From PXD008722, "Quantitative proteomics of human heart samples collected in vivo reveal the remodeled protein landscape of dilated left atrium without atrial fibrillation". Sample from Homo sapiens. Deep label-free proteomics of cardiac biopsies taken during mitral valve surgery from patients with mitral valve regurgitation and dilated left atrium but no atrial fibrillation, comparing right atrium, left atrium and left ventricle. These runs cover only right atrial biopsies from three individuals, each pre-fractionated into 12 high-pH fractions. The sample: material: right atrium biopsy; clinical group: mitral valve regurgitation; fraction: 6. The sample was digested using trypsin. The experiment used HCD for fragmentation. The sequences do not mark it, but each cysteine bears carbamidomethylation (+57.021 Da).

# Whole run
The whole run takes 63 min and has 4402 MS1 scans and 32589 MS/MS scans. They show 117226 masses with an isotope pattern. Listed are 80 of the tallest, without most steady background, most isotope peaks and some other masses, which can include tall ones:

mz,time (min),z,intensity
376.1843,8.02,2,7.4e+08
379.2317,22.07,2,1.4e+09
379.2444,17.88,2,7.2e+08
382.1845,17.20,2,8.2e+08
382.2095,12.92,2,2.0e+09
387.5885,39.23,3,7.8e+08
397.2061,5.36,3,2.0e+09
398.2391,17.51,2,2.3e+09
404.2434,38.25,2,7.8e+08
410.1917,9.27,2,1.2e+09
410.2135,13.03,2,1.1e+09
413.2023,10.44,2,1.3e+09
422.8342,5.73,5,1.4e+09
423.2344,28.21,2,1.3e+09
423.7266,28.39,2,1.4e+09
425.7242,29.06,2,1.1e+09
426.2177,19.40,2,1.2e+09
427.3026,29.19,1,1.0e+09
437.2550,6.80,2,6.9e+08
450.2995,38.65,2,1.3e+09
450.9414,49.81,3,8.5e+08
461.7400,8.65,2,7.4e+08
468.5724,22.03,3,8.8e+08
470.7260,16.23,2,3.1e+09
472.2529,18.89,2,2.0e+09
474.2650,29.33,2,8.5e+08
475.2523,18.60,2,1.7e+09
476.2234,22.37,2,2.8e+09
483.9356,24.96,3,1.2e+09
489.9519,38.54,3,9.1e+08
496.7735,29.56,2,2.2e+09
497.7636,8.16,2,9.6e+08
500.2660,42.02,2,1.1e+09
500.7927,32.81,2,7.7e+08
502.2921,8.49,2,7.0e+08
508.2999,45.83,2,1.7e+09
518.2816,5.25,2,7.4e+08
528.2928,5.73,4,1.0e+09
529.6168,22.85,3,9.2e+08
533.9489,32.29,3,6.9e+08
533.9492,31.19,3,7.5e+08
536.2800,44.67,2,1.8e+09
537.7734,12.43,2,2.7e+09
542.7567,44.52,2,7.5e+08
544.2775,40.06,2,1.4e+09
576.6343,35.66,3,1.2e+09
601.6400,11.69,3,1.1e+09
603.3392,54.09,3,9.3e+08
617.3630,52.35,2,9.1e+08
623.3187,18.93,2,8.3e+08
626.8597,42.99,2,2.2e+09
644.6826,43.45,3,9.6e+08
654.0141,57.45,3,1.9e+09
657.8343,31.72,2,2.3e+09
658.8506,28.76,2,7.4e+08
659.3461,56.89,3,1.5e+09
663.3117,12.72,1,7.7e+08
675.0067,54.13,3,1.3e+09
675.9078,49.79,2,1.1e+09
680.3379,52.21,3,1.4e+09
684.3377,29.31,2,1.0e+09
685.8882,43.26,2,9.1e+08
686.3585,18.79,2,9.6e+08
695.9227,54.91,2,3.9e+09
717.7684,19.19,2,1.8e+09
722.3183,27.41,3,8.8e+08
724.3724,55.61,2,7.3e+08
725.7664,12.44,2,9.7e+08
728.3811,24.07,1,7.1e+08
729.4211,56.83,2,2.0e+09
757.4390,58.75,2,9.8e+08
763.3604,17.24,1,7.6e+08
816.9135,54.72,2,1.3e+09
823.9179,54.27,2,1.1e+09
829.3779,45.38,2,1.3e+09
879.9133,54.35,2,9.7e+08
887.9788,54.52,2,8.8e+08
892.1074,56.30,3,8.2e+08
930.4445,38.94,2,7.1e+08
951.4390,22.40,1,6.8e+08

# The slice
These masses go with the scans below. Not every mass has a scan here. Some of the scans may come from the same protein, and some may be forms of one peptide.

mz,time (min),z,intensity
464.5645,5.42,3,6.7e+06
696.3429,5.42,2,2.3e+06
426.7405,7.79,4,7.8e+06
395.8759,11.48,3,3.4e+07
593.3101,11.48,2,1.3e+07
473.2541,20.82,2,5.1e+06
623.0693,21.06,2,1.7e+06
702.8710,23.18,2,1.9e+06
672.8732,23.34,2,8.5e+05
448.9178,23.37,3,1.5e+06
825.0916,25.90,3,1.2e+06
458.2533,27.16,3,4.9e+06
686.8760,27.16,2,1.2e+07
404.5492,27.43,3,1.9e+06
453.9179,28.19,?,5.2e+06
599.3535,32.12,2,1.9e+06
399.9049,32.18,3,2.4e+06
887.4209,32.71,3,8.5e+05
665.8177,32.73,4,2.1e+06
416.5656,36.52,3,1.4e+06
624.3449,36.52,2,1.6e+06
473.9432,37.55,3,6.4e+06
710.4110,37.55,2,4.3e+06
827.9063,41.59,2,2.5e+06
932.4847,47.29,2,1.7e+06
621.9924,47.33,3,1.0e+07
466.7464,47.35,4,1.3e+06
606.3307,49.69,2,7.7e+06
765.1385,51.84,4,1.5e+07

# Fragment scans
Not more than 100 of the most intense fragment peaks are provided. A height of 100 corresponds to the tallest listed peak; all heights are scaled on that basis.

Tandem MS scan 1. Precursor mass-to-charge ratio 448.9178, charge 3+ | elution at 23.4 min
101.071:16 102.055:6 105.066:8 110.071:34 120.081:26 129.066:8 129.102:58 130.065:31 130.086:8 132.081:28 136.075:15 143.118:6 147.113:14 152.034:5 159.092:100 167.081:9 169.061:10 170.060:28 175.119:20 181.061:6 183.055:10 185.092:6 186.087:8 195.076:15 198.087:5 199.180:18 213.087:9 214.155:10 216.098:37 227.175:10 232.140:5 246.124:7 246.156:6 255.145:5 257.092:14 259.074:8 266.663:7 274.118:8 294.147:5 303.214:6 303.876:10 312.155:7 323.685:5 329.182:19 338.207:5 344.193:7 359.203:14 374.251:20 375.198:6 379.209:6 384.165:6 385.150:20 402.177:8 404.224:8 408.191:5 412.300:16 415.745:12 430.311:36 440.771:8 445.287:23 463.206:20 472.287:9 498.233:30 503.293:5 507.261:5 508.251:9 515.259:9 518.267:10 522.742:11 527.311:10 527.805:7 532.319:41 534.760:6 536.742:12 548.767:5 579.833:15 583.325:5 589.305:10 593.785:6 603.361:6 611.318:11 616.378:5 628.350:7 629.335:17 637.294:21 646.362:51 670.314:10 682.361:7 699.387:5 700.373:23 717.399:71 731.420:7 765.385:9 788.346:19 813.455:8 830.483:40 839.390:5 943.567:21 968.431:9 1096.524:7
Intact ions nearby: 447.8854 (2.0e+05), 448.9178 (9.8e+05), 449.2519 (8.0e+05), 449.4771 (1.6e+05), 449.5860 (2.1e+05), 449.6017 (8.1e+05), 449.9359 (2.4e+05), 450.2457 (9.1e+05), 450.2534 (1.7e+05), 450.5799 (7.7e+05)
Candidate: WSQLLANSAARK
Estimated confidence: almost certain
Other contenders: n/a
Annotation:
| m/z | ion |
|---|---|
| 159.092 | W immonium |
| 717.399 | y7 |
| 129.102 | y1-18 |
| 646.362 | y6 |
| 532.319 | y5 |
| 830.483 | y8 |
| 216.098 | int. SQ |
| 498.233 | b4-17 |
| 445.287 | y4 |
| 700.373 | y7-17 |
| 943.567 | y9 |
| 385.150 | b3-17 |
| 374.251 | y3 |
| 329.182 | int. SQL |
| 199.180 | int. LL-28 |
| 629.335 | y6-17 |
| 101.071 | Q immonium |
| 579.833 | y11^2 |
| 359.203 | y7^2 |
| 147.113 | y1 |
| 415.745 | y8^2 |
| 611.318 | b5-17 |
| 227.175 | int. LL |
| 527.311 | y10-18^2 |
| 472.287 | y9^2 |
| 515.259 | b4 |
| 813.455 | y8-17 |
| 186.087 | int. AN |
| 402.177 | b3 |
| 130.086 | y1-17 |
| 274.118 | b2 |
| 527.805 | y10-17^2 |
| 266.663 | y5^2 |
| 628.350 | b5 |
| 246.124 | a2 |
| 682.361 | b6-17 |
| 384.165 | b3-18 |
| 303.214 | y2 |
| 323.685 | y6^2 |
| 699.387 | b6 |
| 198.087 | int. SQ-18 |
Apparently also in the isolation window: SRVIFQLKAER, 3+, precursor 449.60. Ions: y1 175.119, y3 375.198, y4 503.293, b5 603.361, y5 616.378, b6 731.420

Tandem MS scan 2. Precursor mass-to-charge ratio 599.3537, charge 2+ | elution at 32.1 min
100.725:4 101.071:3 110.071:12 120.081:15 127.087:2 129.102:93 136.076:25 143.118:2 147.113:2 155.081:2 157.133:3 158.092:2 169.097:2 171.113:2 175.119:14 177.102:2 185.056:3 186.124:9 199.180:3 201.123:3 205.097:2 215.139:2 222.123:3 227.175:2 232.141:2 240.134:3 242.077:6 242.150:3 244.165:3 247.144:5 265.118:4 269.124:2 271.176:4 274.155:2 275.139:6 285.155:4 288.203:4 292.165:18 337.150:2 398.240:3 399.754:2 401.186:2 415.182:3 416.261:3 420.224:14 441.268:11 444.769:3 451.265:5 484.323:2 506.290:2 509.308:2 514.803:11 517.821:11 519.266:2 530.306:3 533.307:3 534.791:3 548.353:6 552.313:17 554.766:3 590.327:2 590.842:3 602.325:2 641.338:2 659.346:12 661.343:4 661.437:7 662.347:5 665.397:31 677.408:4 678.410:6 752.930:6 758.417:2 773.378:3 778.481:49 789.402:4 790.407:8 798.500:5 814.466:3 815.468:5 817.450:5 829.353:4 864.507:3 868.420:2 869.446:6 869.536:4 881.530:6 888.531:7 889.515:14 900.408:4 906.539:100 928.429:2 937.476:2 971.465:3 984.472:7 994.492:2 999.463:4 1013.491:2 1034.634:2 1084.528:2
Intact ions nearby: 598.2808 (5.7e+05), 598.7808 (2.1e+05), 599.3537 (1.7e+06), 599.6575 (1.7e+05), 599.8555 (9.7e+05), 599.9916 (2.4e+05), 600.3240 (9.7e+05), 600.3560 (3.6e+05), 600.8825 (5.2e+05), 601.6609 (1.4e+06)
Candidate: YKQLLTYIR
Estimated confidence: almost certain
Other contenders: n/a
Annotation:
| m/z | ion |
|---|---|
| 906.539 | y7 |
| 778.481 | y6 |
| 665.397 | y5 |
| 136.076 | Y immonium |
| 292.165 | b2 |
| 552.313 | y4 |
| 420.224 | b3 |
| 889.515 | y7-17 |
| 175.119 | y1 |
| 517.821 | y8^2 |
| 888.531 | y7-18 |
| 275.139 | b2-17 |
| 451.265 | y3 |
| 288.203 | y2 |
| 271.176 | y2-17 |
| 265.118 | int. TY |
| 444.769 | y7-18^2 |
| 242.150 | int. QL |
| 590.842 | parent-17^2 |
| 533.307 | b4 |
| 101.071 | Q immonium |
| 199.180 | int. LL-28 |
| 158.092 | y1-17 |
| 509.308 | y8-17^2 |
| 274.155 | b2-18 |
| 1034.634 | y8 |
| 215.139 | int. LT |
| 227.175 | int. LL |

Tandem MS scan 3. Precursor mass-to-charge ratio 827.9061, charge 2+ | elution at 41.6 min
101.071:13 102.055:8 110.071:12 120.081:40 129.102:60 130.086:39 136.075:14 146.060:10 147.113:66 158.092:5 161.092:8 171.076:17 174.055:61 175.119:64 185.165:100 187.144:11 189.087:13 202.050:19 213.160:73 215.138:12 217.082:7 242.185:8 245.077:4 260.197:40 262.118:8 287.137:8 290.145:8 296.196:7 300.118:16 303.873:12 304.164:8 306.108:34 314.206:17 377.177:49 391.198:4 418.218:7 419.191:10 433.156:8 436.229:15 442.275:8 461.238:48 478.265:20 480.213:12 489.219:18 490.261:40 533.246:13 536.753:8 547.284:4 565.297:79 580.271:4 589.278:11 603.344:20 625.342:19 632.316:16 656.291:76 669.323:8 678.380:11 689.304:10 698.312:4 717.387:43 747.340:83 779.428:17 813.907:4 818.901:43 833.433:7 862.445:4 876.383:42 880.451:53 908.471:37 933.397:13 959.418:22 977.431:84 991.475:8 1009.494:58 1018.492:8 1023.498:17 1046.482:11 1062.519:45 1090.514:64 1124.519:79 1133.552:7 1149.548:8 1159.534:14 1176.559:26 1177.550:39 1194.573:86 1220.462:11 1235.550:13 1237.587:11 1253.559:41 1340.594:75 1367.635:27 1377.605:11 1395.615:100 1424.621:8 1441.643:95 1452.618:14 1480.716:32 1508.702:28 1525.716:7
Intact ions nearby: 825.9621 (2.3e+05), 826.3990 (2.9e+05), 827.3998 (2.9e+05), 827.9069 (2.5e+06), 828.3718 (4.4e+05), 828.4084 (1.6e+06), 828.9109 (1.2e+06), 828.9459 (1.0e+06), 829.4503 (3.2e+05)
Candidate: FNRDVDETISW[Dioxidation]IK
Estimated confidence: highly likely
Other contenders: n/a
Annotation:
| m/z | ion |
|---|---|
| 1395.615 | b11 |
| 977.431 | b8 |
| 747.340 | b6 |
| 565.297 | y4 |
| 147.113 | y1 |
| 1090.514 | b9 |
| 129.102 | y1-18 |
| 461.238 | y3-17 |
| 1062.519 | a9 |
| 818.901 | parent-18^2 |
| 876.383 | b7 |
| 120.081 | F immonium |
| 260.197 | y2 |
| 1177.550 | b10 |
| 130.086 | y1-17 |
| 908.471 | y7 |
| 1508.702 | b12 |
| 959.418 | b8-18 |
| 478.265 | y3 |
| 489.219 | b8^2 |
| 779.428 | y6 |
| 1023.498 | y8 |
| 632.316 | b5 |
| 1159.534 | b10-18 |
| 533.246 | b4 |
| 480.213 | b8-18^2 |
| 1377.605 | b11-18 |
| 1237.587 | y10 |
| 678.380 | y5 |
| 589.278 | b10^2 |
| 419.191 | int. ISW[Dioxidation] |
| 689.304 | b11-18^2 |
| 536.753 | b9-18^2 |
| 262.118 | b2 |
| 1149.548 | a10 |
| 242.185 | y2-18 |
| 102.055 | E immonium |
| 418.218 | b3 |
| 580.271 | b10-18^2 |
| 698.312 | b11^2 |
| 547.284 | y4-18 |

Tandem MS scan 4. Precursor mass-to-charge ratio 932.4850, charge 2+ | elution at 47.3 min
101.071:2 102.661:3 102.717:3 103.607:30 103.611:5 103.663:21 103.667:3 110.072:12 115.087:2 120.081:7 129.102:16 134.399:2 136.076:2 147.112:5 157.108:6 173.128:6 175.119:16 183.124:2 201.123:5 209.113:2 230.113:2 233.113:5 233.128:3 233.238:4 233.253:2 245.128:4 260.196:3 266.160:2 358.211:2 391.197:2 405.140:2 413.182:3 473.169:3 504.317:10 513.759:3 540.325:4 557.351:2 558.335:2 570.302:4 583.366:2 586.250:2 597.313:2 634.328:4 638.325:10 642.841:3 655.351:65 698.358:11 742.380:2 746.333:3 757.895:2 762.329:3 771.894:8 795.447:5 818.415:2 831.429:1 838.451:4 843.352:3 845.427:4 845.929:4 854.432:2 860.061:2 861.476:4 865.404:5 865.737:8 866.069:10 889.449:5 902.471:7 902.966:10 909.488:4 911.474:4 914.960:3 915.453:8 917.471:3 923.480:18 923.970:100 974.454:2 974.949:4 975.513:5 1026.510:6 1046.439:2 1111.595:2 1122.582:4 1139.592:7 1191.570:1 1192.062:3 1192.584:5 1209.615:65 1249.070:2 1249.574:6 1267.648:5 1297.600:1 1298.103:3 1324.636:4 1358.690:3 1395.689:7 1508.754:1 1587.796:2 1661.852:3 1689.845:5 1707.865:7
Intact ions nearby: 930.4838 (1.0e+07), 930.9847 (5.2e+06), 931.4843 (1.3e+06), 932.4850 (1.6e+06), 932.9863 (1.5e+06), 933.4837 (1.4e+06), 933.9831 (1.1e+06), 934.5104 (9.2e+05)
Candidate: RAQLADSFHLQQFFR
Estimated confidence: almost certain
Other contenders: n/a
Annotation:
| m/z | ion |
|---|---|
| 923.970 | parent-17^2 |
| 1209.615 | y9 |
| 655.351 | b6 |
| 923.480 | parent-18^2 |
| 175.119 | y1 |
| 110.072 | H immonium |
| 698.358 | b12^2 |
| 638.325 | b6-17 |
| 771.894 | b13^2 |
| 1707.865 | y14 |
| 1139.592 | b10 |
| 120.081 | F immonium |
| 157.108 | y1-18 |
| 1026.510 | b9 |
| 1689.845 | b14 |
| 1267.648 | b11 |
| 1192.584 | y9-17 |
| 975.513 | y7 |
| 889.449 | b8 |
| 1324.636 | y10 |
| 845.929 | y14-17^2 |
| 634.328 | b11^2 |
| 1122.582 | y8 |
| 540.325 | b5 |
| 838.451 | y6 |
| 570.302 | b10^2 |
| 845.427 | b14^2 |
| 513.759 | b9^2 |
| 1661.852 | a14 |
| 101.071 | Q immonium |
| 854.432 | y14^2 |
| 597.313 | y4 |
| 1111.595 | a10 |
| 742.380 | b7 |
| 1508.754 | y12 |

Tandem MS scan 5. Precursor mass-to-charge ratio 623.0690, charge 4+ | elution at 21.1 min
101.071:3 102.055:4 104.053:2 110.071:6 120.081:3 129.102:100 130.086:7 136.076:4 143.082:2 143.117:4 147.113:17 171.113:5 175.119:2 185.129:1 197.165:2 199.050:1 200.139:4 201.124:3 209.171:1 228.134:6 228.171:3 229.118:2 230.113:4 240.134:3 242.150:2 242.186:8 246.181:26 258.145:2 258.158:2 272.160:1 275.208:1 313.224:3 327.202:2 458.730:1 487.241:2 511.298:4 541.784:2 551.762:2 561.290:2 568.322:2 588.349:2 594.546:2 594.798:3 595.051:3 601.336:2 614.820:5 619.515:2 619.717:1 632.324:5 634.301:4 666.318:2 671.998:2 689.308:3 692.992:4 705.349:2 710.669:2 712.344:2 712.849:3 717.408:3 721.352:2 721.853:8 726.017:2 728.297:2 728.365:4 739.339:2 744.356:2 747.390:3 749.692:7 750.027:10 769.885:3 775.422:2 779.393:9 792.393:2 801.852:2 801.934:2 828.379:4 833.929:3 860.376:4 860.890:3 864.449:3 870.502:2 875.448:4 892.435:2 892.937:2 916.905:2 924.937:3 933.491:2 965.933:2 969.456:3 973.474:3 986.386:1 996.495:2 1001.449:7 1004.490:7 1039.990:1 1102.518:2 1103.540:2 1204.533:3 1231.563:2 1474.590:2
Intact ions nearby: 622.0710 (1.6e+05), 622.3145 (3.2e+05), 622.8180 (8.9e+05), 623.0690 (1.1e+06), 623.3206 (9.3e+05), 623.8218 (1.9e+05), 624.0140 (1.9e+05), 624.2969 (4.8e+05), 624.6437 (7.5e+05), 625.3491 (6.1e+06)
Candidate: IKAVTQKGNAM[Oxidation]VEEGHFAAEDVK at M+1
Estimated confidence: almost certain
Other contenders: n/a
Annotation:
| m/z | ion |
|---|---|
| 129.102 | y1-18 |
| 246.181 | y2 |
| 147.113 | y1 |
| 750.027 | y21^3 iso1 |
| 779.393 | y7 |
| 242.186 | b2 |
| 130.086 | y1-17 |
| 749.692 | y21^3 |
| 110.071 | H immonium |
| 632.324 | y6 |
| 102.055 | E immonium |
| 692.992 | y19^3 |
| 973.474 | y9 |
| 120.081 | F immonium |
| 594.798 | y22^4 iso1 |
| 313.224 | b3 |
| 595.051 | y22^4 iso2 |
| 228.171 | y2-18 |
| 101.071 | Q immonium |
| 726.017 | y20^3 |
| 1231.563 | y11 |
| 104.053 | M immonium |
| 487.241 | y9^2 |
| 739.339 | y13^2 |
| 561.290 | y5 |
| 1102.518 | y10 |
| 594.546 | y22^4 |
| 792.393 | y22^3 |
| 551.762 | y10^2 |
| 272.160 | int. AVT |
| 458.730 | y8^2 |

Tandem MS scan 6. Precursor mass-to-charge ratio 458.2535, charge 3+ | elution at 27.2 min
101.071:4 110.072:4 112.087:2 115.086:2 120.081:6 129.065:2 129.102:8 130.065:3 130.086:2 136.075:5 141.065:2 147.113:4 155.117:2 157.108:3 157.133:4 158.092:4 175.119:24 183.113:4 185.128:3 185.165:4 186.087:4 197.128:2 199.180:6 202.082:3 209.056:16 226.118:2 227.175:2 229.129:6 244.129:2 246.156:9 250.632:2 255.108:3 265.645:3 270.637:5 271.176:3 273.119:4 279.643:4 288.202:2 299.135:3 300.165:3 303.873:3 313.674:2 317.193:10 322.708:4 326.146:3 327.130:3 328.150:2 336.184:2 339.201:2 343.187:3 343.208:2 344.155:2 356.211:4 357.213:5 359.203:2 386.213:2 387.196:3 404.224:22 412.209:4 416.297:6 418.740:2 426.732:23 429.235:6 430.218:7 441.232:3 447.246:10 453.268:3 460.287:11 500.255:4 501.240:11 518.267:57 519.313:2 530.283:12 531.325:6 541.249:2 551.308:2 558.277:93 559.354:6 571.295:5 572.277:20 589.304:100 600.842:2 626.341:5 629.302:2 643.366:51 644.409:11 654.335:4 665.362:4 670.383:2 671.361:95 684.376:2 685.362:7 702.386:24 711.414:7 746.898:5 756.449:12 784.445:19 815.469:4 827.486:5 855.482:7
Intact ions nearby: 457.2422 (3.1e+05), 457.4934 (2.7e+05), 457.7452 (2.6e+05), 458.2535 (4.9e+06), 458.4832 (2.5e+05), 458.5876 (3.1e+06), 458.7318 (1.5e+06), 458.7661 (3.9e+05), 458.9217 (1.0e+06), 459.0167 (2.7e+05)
Candidate: RWSQLLANSAAR
Estimated confidence: almost certain
Other contenders: n/a
Annotation:
| m/z | ion |
|---|---|
| 589.304 | y6 |
| 671.361 | b5 |
| 558.277 | b4 |
| 518.267 | y5 |
| 643.366 | a5 |
| 175.119 | y1 |
| 702.386 | y7 |
| 404.224 | y4 |
| 572.277 | y6-17 |
| 784.445 | b6 |
| 756.449 | a6 |
| 530.283 | a4 |
| 501.240 | y5-17 |
| 317.193 | y3 |
| 246.156 | y2 |
| 430.218 | b3 |
| 685.362 | y7-17 |
| 855.482 | b7 |
| 229.129 | y2-17 |
| 199.180 | int. LL-28 |
| 270.637 | b4-18^2 |
| 827.486 | a7 |
| 571.295 | y6-18 |
| 279.643 | b4^2 |
| 273.119 | int. ANS |
| 101.071 | Q immonium |
| 158.092 | y1-17 |
| 500.255 | y5-18 |
| 815.469 | y8 |
| 412.209 | b3-18 |
| 654.335 | b5-17 |
| 157.133 | int. LA-28 |
| 186.087 | int. AN |
| 185.128 | int. LA |
| 202.082 | int. NS |
| 343.187 | b2 |
| 255.108 | int. ANS-18 |
| 300.165 | y3-17 |
| 387.196 | y4-17 |
| 157.108 | y1-18 |
| 336.184 | b5^2 |
| 112.087 | R-17 immonium |
| 227.175 | int. LL |
| 344.155 | int. ANSA |
| 250.632 | y5-18^2 |
| 541.249 | b4-17 |
| 684.376 | y7-18 |
| 386.213 | y4-18 |

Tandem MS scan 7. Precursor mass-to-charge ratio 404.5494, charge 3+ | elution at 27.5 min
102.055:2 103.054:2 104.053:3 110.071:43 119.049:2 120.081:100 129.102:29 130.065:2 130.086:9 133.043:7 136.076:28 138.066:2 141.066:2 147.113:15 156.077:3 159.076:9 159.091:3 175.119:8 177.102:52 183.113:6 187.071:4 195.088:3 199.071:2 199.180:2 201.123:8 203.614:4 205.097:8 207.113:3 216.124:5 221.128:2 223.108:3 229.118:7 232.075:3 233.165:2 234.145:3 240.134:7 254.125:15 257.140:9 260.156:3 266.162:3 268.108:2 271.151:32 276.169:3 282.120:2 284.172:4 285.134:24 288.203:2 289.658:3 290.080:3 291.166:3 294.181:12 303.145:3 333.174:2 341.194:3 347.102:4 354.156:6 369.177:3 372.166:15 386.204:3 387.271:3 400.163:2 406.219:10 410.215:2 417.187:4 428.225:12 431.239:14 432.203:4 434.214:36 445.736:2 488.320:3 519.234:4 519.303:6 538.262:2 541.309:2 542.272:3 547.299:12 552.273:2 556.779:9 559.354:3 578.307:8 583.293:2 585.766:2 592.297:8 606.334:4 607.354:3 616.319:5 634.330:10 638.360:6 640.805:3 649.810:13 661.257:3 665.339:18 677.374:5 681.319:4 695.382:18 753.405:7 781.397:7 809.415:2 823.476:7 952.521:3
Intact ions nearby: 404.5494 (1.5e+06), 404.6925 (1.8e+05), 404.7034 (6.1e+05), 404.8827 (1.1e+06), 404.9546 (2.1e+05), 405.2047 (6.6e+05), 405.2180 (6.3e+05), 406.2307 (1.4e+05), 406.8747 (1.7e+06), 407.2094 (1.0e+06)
Candidate: NRYLSFHFK
Estimated confidence: almost certain
Other contenders: n/a
Annotation:
| m/z | ion |
|---|---|
| 120.081 | F immonium |
| 110.071 | H immonium |
| 434.214 | b3 |
| 271.151 | b2 |
| 129.102 | y1-18 |
| 136.076 | Y immonium |
| 285.134 | int. FH |
| 665.339 | y5 |
| 147.113 | y1 |
| 254.125 | b2-17 |
| 372.166 | int. SFH |
| 431.239 | y3 |
| 547.299 | b4 |
| 294.181 | y2 |
| 406.219 | a3 |
| 634.330 | b5 |
| 130.086 | y1-17 |
| 257.140 | int. FH-28 |
| 201.123 | int. LS |
| 578.307 | y4 |
| 781.397 | b6 |
| 753.405 | a6 |
| 354.156 | int. SFH-18 |
| 519.303 | a4 |
| 183.113 | int. LS-18 |
| 616.319 | b5-18 |
| 216.124 | y3^2 |
| 417.187 | b3-17 |
| 606.334 | a5 |
| 432.203 | int. FHF |
| 519.234 | int. SFHF |
| 289.658 | y4^2 |
| 276.169 | y2-18 |
| 333.174 | y5^2 |
Apparently also in the isolation window: GFLDACEKGPLSGHK, 4+, precursor 404.70. Ions: b2 205.097, y2 284.172, y3 341.194, y4 428.225, y5 541.309, y6 638.360, y7 695.382, y8 823.476, y9 952.521

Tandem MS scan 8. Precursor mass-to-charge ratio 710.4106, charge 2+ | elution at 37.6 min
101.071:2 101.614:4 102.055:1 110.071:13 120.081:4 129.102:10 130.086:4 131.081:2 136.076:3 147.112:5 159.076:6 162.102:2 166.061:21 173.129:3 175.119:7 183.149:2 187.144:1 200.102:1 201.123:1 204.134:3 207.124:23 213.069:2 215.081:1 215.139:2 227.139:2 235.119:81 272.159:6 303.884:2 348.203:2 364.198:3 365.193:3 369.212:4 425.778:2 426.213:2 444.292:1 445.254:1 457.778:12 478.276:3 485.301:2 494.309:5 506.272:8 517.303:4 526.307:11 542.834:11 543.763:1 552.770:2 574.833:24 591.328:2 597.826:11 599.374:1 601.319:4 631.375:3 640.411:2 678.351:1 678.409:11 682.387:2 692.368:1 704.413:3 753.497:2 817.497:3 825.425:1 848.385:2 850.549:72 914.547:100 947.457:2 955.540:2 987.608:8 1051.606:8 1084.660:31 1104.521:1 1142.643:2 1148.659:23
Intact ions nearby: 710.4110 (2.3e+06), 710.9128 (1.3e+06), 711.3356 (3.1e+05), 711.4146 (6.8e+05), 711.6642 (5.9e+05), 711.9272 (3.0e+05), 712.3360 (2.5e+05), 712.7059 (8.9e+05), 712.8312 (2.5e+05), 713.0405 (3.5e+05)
Candidate: SAIPHPLIM[Oxidation]GVIR
Estimated confidence: almost certain
Other contenders: n/a
Annotation:
| m/z | ion |
|---|---|
| 914.547 | y8 |
| 850.549 | y8-64 |
| 1084.660 | y10-64 |
| 574.833 | y10^2 |
| 1148.659 | y10 |
| 110.071 | H immonium |
| 457.778 | y8^2 |
| 526.307 | y9^2 |
| 678.409 | parent-64^2 |
| 542.834 | y10-64^2 |
| 1051.606 | y9 |
| 506.272 | b5 |
| 987.608 | y9-64 |
| 175.119 | y1 |
| 159.076 | b2 |
| 272.159 | b3 |
| 494.309 | y9-64^2 |
| 369.212 | b4 |
| 704.413 | y6 |
| 817.497 | y7 |
| 478.276 | a5 |
| 631.375 | y11^2 |
| 753.497 | y7-64 |
| 425.778 | y8-64^2 |
| 640.411 | y6-64 |
| 591.328 | y5 |
| 131.081 | a2 |
| 348.203 | int. IPH |
| 445.254 | int. IPHP |
| 599.374 | y11-64^2 |
| 444.292 | y4 |

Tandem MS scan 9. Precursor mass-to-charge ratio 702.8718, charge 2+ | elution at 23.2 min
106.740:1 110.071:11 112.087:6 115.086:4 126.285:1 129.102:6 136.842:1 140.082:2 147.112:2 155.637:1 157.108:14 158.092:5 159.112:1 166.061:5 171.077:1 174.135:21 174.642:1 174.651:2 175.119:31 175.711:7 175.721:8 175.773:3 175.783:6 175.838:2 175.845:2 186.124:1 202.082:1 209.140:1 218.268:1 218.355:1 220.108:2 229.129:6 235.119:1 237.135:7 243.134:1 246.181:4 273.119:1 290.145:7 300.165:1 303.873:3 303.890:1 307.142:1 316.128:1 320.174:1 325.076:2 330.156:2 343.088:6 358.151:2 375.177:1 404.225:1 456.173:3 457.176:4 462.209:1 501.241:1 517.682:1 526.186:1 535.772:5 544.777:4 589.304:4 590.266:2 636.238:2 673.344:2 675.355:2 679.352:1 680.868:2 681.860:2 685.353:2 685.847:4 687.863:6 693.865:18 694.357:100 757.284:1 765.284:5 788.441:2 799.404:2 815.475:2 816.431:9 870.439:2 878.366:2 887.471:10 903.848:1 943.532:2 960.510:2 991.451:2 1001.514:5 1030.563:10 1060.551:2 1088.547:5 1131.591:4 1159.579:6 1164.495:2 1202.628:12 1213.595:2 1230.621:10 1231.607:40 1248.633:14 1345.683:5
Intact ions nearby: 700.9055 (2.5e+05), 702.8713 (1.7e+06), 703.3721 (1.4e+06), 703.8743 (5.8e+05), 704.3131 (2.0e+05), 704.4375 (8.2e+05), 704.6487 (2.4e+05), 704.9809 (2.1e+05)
Compared with scan 6, the neutral mass is about 31.99 Da heavier. Recurring here: scan 6's y1, y4, y6 and y8. Shifted by that mass: scan 6's b2 to 375.177, b3 to 462.209, b4 to 590.266, b6 to 816.431, b7 to 887.471.
Candidate: RW[Dioxidation]SQLLANSAAR
Estimated confidence: highly likely
Other contenders: n/a
Annotation:
| m/z | ion |
|---|---|
| 694.357 | parent-17^2 |
| 1231.607 | y11-17 |
| 175.119 | y1 |
| 693.865 | parent-18^2 |
| 1248.633 | y11 |
| 157.108 | y1-18 |
| 1202.628 | a11 |
| 887.471 | b7 |
| 1230.621 | b11 |
| 1030.563 | y10 |
| 816.431 | b6 |
| 229.129 | y2-17 |
| 1159.579 | b10 |
| 112.087 | R-17 immonium |
| 158.092 | y1-17 |
| 1001.514 | b8 |
| 535.772 | b9-18^2 |
| 1088.547 | b9 |
| 589.304 | y6 |
| 544.777 | b9^2 |
| 1131.591 | a10 |
| 943.532 | y9 |
| 590.266 | b4 |
| 1060.551 | a9 |
| 815.475 | y8 |
| 358.151 | b2-17 |
| 870.439 | b7-17 |
| 788.441 | a6 |
| 799.404 | b6-17 |
| 1213.595 | b11-17 |
| 300.165 | y3-17 |
| 202.082 | int. NS |
| 501.241 | y5-17 |
| 404.225 | y4 |
| 462.209 | b3 |
| 375.177 | b2 |
| 273.119 | int. ANS |

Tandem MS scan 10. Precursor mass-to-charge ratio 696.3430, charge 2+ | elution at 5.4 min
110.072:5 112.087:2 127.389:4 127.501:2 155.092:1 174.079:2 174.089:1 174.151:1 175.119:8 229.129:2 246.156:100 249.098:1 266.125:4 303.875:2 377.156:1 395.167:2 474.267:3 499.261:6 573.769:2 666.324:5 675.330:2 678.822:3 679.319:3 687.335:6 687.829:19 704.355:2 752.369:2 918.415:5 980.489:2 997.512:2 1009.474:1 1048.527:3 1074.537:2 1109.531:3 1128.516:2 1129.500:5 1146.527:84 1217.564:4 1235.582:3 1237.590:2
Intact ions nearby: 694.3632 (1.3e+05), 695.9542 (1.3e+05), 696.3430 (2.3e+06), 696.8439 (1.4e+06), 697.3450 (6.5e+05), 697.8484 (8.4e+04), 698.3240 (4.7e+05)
Candidate: HQEHRTEIDAR
Estimated confidence: almost certain
Other contenders: n/a
Annotation:
| m/z | ion |
|---|---|
| 246.156 | y2 |
| 1146.527 | b9 |
| 687.829 | parent-17^2 |
| 175.119 | y1 |
| 499.261 | y8^2 |
| 687.335 | parent-18^2 |
| 110.072 | H immonium |
| 1129.500 | b9-17 |
| 918.415 | b7 |
| 266.125 | b2 |
| 1217.564 | b10 |
| 1109.531 | y9-17 |
| 474.267 | y4 |
| 395.167 | b3 |
| 704.355 | y6 |
| 229.129 | y2-17 |
| 1128.516 | b9-18 |
| 980.489 | y8-17 |
| 573.769 | b9^2 |
| 997.512 | y8 |
| 1237.590 | y10-17 |
| 112.087 | R-17 immonium |
| 249.098 | b2-17 |
| 377.156 | b3-18 |

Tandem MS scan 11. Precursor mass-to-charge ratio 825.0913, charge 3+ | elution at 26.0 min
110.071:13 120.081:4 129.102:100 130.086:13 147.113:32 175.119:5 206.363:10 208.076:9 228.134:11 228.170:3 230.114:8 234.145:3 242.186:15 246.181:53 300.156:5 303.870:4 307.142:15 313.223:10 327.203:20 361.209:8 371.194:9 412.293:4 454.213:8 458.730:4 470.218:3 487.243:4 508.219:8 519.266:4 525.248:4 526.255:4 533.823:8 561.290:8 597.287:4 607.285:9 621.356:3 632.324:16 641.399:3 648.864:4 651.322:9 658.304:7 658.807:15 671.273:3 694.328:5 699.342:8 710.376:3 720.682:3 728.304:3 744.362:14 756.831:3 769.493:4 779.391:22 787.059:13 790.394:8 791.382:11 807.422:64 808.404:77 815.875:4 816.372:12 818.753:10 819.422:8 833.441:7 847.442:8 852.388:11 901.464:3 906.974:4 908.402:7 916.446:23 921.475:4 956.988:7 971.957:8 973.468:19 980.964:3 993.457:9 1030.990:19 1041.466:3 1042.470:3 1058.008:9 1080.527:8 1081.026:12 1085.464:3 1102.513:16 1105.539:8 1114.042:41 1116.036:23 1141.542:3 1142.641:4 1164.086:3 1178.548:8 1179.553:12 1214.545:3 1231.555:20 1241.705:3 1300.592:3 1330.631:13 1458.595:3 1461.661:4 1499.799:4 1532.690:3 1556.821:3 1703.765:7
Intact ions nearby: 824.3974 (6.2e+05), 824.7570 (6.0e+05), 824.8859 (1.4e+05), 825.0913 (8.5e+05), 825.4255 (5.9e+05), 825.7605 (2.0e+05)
Candidate: IKAVTQKGNAMVEEGHFAAEDVK at M+1
Estimated confidence: almost certain
Other contenders: n/a
Annotation:
| m/z | ion |
|---|---|
| 129.102 | y1-18 |
| 246.181 | y2 |
| 1114.042 | b21^2 |
| 147.113 | y1 |
| 916.446 | y8 |
| 1116.036 | y21^2 |
| 779.391 | y7 |
| 1231.555 | y11 |
| 1030.990 | y19^2 |
| 973.468 | y9 |
| 632.324 | y6 |
| 1102.513 | y10 |
| 242.186 | b2 |
| 744.362 | y21^3 |
| 130.086 | y1-17 |
| 787.059 | y22^3 |
| 1330.631 | y12 |
| 110.071 | H immonium |
| 1081.026 | y20^2 iso1 |
| 852.388 | y16^2 |
| 313.223 | b3 |
| 818.753 | parent-18^3 |
| 607.285 | y11-18^2 |
| 971.957 | y18-17^2 |
| 230.114 | int. TQ |
| 847.442 | b16^2 |
| 361.209 | y3 |
| 561.290 | y5 |
| 1105.539 | b21-17^2 |
| 1080.527 | y20^2 |
| 1703.765 | y16 |
| 1142.641 | b11 |
| 1499.799 | b14 |
| 120.081 | F immonium |
| 412.293 | b4 |
| 769.493 | b7 |
| 458.730 | y8^2 |
| 1461.661 | y13 |
| 487.243 | y9^2 |
| 1241.705 | b12 |
| 1556.821 | b15 |
| 641.399 | b6 |
| 621.356 | b12^2 |
| 720.682 | y20^3 |
| 1214.545 | y11-17 |
| 228.170 | y2-18 |
| 1532.690 | y14 |

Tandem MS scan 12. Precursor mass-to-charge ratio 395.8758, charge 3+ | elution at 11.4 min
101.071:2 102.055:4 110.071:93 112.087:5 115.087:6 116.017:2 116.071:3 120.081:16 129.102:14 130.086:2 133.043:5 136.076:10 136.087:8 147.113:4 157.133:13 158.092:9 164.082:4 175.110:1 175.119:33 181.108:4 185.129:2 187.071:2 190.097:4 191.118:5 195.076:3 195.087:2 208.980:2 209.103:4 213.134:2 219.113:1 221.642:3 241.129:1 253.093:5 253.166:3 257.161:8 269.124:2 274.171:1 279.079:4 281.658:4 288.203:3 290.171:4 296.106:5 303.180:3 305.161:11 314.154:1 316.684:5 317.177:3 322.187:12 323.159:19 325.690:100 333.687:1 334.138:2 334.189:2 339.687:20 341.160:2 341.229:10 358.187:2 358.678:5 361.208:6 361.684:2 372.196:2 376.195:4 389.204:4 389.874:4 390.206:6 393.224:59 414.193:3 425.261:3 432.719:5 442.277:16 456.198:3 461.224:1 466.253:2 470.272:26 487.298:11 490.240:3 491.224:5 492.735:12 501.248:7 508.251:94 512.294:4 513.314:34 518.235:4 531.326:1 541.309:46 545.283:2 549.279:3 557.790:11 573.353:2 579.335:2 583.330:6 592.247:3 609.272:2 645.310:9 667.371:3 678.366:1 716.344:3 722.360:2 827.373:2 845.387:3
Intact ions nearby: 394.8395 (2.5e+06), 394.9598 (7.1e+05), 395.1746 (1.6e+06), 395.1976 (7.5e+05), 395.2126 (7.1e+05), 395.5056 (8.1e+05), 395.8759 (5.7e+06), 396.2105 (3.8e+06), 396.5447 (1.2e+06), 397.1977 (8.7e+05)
Candidate: ALREAHDAFR
Estimated confidence: almost certain
Other contenders: n/a
Annotation:
| m/z | ion |
|---|---|
| 508.251 | y4 |
| 110.071 | H immonium |
| 393.224 | y3 |
| 541.309 | b5 |
| 513.314 | a5 |
| 175.119 | y1 |
| 470.272 | b4 |
| 339.687 | b6^2 |
| 323.159 | y5^2 |
| 442.277 | a4 |
| 120.081 | F immonium |
| 157.133 | a2 |
| 492.735 | y8-17^2 |
| 322.187 | y2 |
| 305.161 | y2-17 |
| 557.790 | y9^2 |
| 341.229 | b3 |
| 158.092 | y1-17 |
| 645.310 | y5 |
| 501.248 | y8^2 |
| 390.206 | parent-18^3 iso1 |
| 432.719 | b8^2 |
| 358.678 | y6^2 |
| 491.224 | y4-17 |
| 112.087 | R-17 immonium |
| 253.093 | int. HD |
| 191.118 | int. AF-28 |
| 389.874 | parent-18^3 |
| 181.108 | int. AH-28 |
| 209.103 | int. AH |
| 376.195 | y3-17 |
| 102.055 | E immonium |
| 845.387 | y7 |
| 490.240 | y4-18 |
| 414.193 | y7-18^2 |
| 716.344 | y6 |
| 549.279 | y9-17^2 |
| 372.196 | y9^3 |
| 185.129 | b2 |
| 187.071 | int. DA |
| 827.373 | y7-18 |
| 334.138 | int. DAF |
| 678.366 | b6 |
| 219.113 | int. AF |
| 314.154 | y5-18^2 |

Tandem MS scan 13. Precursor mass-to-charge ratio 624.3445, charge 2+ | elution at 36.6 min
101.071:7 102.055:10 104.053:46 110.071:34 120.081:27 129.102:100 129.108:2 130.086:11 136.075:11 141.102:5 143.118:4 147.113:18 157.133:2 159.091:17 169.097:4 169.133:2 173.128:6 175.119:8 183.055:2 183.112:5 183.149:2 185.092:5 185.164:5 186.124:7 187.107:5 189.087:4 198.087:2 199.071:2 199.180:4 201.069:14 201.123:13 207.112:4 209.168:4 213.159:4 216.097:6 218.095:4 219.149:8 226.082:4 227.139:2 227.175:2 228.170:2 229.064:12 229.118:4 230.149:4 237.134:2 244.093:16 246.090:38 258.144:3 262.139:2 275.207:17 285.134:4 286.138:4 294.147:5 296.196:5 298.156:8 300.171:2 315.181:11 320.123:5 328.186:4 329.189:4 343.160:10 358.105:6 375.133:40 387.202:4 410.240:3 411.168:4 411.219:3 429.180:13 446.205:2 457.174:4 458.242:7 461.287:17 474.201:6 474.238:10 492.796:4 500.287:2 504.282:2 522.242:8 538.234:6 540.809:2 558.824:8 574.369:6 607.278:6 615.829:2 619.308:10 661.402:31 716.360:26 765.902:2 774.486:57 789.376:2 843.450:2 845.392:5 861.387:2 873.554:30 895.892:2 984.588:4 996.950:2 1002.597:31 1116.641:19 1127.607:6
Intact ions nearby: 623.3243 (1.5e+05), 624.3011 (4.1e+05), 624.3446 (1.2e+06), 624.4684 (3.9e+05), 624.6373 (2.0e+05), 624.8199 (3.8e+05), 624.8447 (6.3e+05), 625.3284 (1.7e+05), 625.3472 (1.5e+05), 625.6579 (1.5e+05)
Candidate: MNEVISLWKK
Estimated confidence: almost certain
Other contenders: n/a
Annotation:
| m/z | ion |
|---|---|
| 129.102 | y1-18 |
| 774.486 | y6 |
| 104.053 | M immonium |
| 375.133 | b3 |
| 246.090 | b2 |
| 1002.597 | y8 |
| 661.402 | y5 |
| 873.554 | y7 |
| 1116.641 | y9 |
| 147.113 | y1 |
| 461.287 | y3 |
| 159.091 | W immonium |
| 275.207 | y2 |
| 244.093 | int. NE |
| 201.123 | int. IS |
| 229.064 | b2-17 |
| 130.086 | y1-17 |
| 315.181 | int. WK |
| 343.160 | int. NEV |
| 102.055 | E immonium |
| 558.824 | y9^2 |
| 474.201 | b4 |
| 216.097 | int. NE-28 |
| 574.369 | y4 |
| 358.105 | b3-17 |
| 173.128 | int. IS-28 |
| 183.112 | int. IS-18 |
| 185.164 | int. VI-28 |
| 387.202 | int. SLW |
| 457.174 | b4-17 |
| 226.082 | int. NE-18 |
| 218.095 | a2 |
| 213.159 | int. VI |
| 229.118 | int. EV |
| 492.796 | y8-18^2 |
| 984.588 | y8-18 |
| 446.205 | a4 |
| 500.287 | int. ISLW |
| 300.171 | int. LW |
| 615.829 | parent-17^2 |

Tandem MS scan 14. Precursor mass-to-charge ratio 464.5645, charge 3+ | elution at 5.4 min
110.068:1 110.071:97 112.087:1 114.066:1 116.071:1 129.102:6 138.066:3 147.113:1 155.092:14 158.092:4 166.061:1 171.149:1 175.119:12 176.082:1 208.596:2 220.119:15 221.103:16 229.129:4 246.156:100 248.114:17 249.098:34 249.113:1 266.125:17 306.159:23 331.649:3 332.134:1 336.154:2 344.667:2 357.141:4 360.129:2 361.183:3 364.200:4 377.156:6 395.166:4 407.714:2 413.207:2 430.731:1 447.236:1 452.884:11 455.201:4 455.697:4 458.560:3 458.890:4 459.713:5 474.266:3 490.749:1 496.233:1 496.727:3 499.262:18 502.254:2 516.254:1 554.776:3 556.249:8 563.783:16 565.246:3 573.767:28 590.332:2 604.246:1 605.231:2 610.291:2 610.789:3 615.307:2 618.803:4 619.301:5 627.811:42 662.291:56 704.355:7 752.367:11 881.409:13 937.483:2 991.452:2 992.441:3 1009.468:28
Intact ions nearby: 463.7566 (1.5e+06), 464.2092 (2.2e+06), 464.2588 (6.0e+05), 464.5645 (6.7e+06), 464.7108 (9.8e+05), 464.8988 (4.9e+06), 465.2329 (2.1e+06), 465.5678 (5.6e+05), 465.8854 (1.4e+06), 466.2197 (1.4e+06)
Same neutral mass as scan 10, in a different charge state and at about the same time. Recurring here: that scan's b2, b3, b9^2, y1, y2, y4, y6 and y8^2.
Candidate: HQEHRTEIDAR
Estimated confidence: almost certain
Other contenders: n/a
Annotation:
| m/z | ion |
|---|---|
| 246.156 | y2 |
| 110.071 | H immonium |
| 627.811 | y10^2 |
| 249.098 | b2-17 |
| 573.767 | b9^2 |
| 499.262 | y8^2 |
| 266.125 | b2 |
| 248.114 | b2-18 |
| 563.783 | y9^2 |
| 175.119 | y1 |
| 704.355 | y6 |
| 377.156 | b3-18 |
| 619.301 | y10-17^2 |
| 459.713 | b7^2 |
| 158.092 | y1-17 |
| 458.890 | parent-17^3 |
| 229.129 | y2-17 |
| 395.166 | b3 |
| 618.803 | y10-18^2 |
| 458.560 | parent-18^3 |
| 474.266 | y4 |
| 361.183 | y3 |
| 554.776 | y9-18^2 |
| 336.154 | b5-17^2 |
| 344.667 | b5^2 |
| 112.087 | R-17 immonium |
| 516.254 | b8^2 |
| 490.749 | y8-17^2 |
| 430.731 | y7^2 |

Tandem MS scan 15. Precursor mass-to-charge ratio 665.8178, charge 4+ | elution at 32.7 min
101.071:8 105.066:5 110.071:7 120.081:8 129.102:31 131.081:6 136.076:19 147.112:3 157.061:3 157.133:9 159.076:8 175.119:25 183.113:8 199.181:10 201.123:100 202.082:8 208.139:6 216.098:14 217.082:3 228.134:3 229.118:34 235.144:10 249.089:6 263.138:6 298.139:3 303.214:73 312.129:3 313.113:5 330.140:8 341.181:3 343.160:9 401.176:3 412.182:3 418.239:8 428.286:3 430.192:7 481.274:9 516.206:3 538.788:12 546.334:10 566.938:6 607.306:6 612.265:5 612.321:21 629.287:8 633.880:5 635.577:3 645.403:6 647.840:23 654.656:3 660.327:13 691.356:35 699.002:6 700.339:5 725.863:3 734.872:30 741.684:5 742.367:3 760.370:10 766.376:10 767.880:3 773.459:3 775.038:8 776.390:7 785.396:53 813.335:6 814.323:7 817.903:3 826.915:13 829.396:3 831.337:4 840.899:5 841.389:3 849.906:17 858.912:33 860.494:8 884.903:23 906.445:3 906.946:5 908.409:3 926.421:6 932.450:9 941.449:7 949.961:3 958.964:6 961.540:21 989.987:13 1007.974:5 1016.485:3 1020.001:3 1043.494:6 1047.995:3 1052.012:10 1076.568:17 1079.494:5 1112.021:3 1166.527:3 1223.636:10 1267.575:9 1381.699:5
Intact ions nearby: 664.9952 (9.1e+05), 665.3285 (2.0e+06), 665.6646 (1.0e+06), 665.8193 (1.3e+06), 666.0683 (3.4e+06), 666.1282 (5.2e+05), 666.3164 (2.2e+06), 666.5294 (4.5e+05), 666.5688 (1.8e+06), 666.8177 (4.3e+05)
Candidate: DLNSQADSLM[Oxidation]TSSAFDTSQVKDKR
Estimated confidence: almost certain
Other contenders: n/a
Annotation:
| m/z | ion |
|---|---|
| 201.123 | a2 |
| 303.214 | y2 |
| 785.396 | y14^2 |
| 691.356 | y12^2 |
| 229.118 | b2 |
| 858.912 | y15^2 |
| 734.872 | y13^2 |
| 175.119 | y1 |
| 647.840 | y11^2 |
| 961.540 | y8 |
| 612.321 | y10^2 |
| 849.906 | y15-18^2 |
| 1076.568 | y9 |
| 216.098 | int. SQ |
| 826.915 | y15-64^2 |
| 538.788 | y9^2 |
| 546.334 | y4 |
| 1223.636 | y10 |
| 1052.012 | y19^2 |
| 343.160 | b3 |
| 481.274 | y8^2 |
| 860.494 | y7 |
| 418.239 | y3 |
| 120.081 | F immonium |
| 330.140 | int. NSQ |
| 202.082 | int. NS |
| 159.076 | int. SA |
| 629.287 | b6 |
| 101.071 | Q immonium |
| 814.323 | b8-17 |
| 430.192 | b4 |
| 776.390 | y14-18^2 |
| 249.089 | int. M[Oxidation]T |
| 131.081 | int. SA-28 |
| 813.335 | b8-18 |
| 645.403 | y5 |
| 958.964 | y17^2 |
| 1043.494 | y19-17^2 |
| 926.421 | b9-18 |
| 1381.699 | y12 |
| 1007.974 | y18-17^2 |
| 612.265 | b6-17 |
| 906.946 | y16-17^2 |
| 773.459 | y6 |
| 412.182 | b4-18 |
| 906.445 | y16-18^2 |
| 228.134 | int. LN |
| 1016.485 | y18^2 |
| 725.863 | y13-18^2 |
| 401.176 | int. NSQA |
| 312.129 | int. NSQ-18 |
| 949.961 | y17-18^2 |
| 217.082 | int. DT |
| 1020.001 | y19-64^2 |

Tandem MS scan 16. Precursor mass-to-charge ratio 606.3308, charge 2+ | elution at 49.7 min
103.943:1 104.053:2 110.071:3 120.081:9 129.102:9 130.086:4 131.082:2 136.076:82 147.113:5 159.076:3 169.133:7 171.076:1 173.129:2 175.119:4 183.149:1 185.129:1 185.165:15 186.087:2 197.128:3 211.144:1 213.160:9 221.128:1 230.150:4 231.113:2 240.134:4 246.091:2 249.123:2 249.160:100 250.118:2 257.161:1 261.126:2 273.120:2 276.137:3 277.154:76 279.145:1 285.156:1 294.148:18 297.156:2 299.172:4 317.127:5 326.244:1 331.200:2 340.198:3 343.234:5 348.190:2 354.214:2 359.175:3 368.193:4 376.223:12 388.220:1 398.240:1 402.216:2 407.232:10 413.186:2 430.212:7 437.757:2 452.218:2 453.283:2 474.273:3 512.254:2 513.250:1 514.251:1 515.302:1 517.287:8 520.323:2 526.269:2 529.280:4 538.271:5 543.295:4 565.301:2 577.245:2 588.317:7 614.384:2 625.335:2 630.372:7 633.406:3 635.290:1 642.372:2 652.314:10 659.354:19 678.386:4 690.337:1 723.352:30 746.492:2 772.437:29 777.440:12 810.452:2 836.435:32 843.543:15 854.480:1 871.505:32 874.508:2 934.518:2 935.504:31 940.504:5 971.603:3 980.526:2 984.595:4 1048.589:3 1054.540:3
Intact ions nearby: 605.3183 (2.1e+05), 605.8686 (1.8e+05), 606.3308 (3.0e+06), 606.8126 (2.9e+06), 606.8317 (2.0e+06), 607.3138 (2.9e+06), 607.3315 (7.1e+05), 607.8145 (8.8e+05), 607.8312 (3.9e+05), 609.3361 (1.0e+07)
Candidate: YLVLANMLM[Oxidation]K
Estimated confidence: almost certain
Other contenders: n/a
Annotation:
| m/z | ion |
|---|---|
| 249.160 | a2 |
| 136.076 | Y immonium |
| 277.154 | b2 |
| 836.435 | y7 |
| 871.505 | y8-64 |
| 935.504 | y8 |
| 723.352 | y6 |
| 772.437 | y7-64 |
| 659.354 | y6-64 |
| 294.148 | y2 |
| 185.165 | int. LV-28 |
| 376.223 | b3 |
| 652.314 | y5 |
| 407.232 | y3 |
| 213.160 | int. LV |
| 129.102 | y1-18 |
| 430.212 | int. LANM |
| 588.317 | y5-64 |
| 538.271 | y4 |
| 317.127 | int. ANM |
| 147.113 | y1 |
| 343.234 | y3-64 |
| 299.172 | int. LAN |
| 230.150 | y2-64 |
| 130.086 | y1-17 |
| 984.595 | y9-64 |
| 1048.589 | y9 |
| 474.273 | y4-64 |
| 359.175 | int. NML |
| 276.137 | y2-18 |
| 186.087 | int. AN |
| 261.126 | int. LM[Oxidation] |
| 104.053 | M immonium |
| 246.091 | int. NM |
| 326.244 | int. LVL |
| 635.290 | y5-17 |
| 185.129 | int. LA |
| 398.240 | int. VLAN |

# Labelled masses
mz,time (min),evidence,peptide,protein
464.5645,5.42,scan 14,HQEHRTEIDAR,SPTAN1
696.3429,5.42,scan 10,HQEHRTEIDAR,SPTAN1
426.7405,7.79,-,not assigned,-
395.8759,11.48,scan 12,ALREAHDAFR,SPTAN1
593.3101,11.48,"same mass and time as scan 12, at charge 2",ALREAHDAFR,SPTAN1
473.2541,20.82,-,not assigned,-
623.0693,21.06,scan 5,IKAVTQKGNAM[Oxidation]VEEGHFAAEDVK at M+1,SPTAN1
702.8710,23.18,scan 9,RW[Dioxidation]SQLLANSAAR,SPTAN1
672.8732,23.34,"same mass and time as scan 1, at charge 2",WSQLLANSAARK,SPTAN1
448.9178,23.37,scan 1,WSQLLANSAARK,SPTAN1
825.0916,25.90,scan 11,IKAVTQKGNAMVEEGHFAAEDVK at M+1,SPTAN1
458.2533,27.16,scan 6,RWSQLLANSAAR,SPTAN1
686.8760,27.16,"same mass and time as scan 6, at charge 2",RWSQLLANSAAR,SPTAN1
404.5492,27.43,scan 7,NRYLSFHFK,BLVRA
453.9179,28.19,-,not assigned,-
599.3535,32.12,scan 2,YKQLLTYIR,COPS2
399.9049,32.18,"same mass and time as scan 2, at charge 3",YKQLLTYIR,COPS2
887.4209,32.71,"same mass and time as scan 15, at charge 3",DLNSQADSLM[Oxidation]TSSAFDTSQVKDKR,SPTAN1
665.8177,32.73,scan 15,DLNSQADSLM[Oxidation]TSSAFDTSQVKDKR,SPTAN1
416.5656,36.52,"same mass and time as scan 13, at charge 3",MNEVISLWKK,SPTAN1
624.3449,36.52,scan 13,MNEVISLWKK,SPTAN1
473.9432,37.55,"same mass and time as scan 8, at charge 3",SAIPHPLIM[Oxidation]GVIR,COPS2
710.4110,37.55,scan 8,SAIPHPLIM[Oxidation]GVIR,COPS2
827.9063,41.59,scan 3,FNRDVDETISW[Dioxidation]IK,SPTAN1
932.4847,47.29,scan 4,RAQLADSFHLQQFFR,SPTAN1
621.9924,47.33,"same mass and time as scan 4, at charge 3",RAQLADSFHLQQFFR,SPTAN1
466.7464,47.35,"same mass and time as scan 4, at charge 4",RAQLADSFHLQQFFR,SPTAN1
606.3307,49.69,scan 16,YLVLANMLM[Oxidation]K,COPS2
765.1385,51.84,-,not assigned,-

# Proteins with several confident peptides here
- Scans 1, 3, 4, 5, 6, 9, 10, 11, 12, 13, 14 and 15: 9 peptides of Spectrin alpha chain, non-erythrocytic 1 (SPTAN1, Q13813). These scans cover residues 260-272, 566-580, 653-662, 840-862, 1381-1391, 1716-1739, 2064-2076 and 2128-2137 of its 2472 residues.
- Scans 2, 8 and 16: 3 peptides of COP9 signalosome complex subunit 2 (COPS2, P61201). These scans cover residues 92-100, 226-238 and 279-288 of its 443 residues.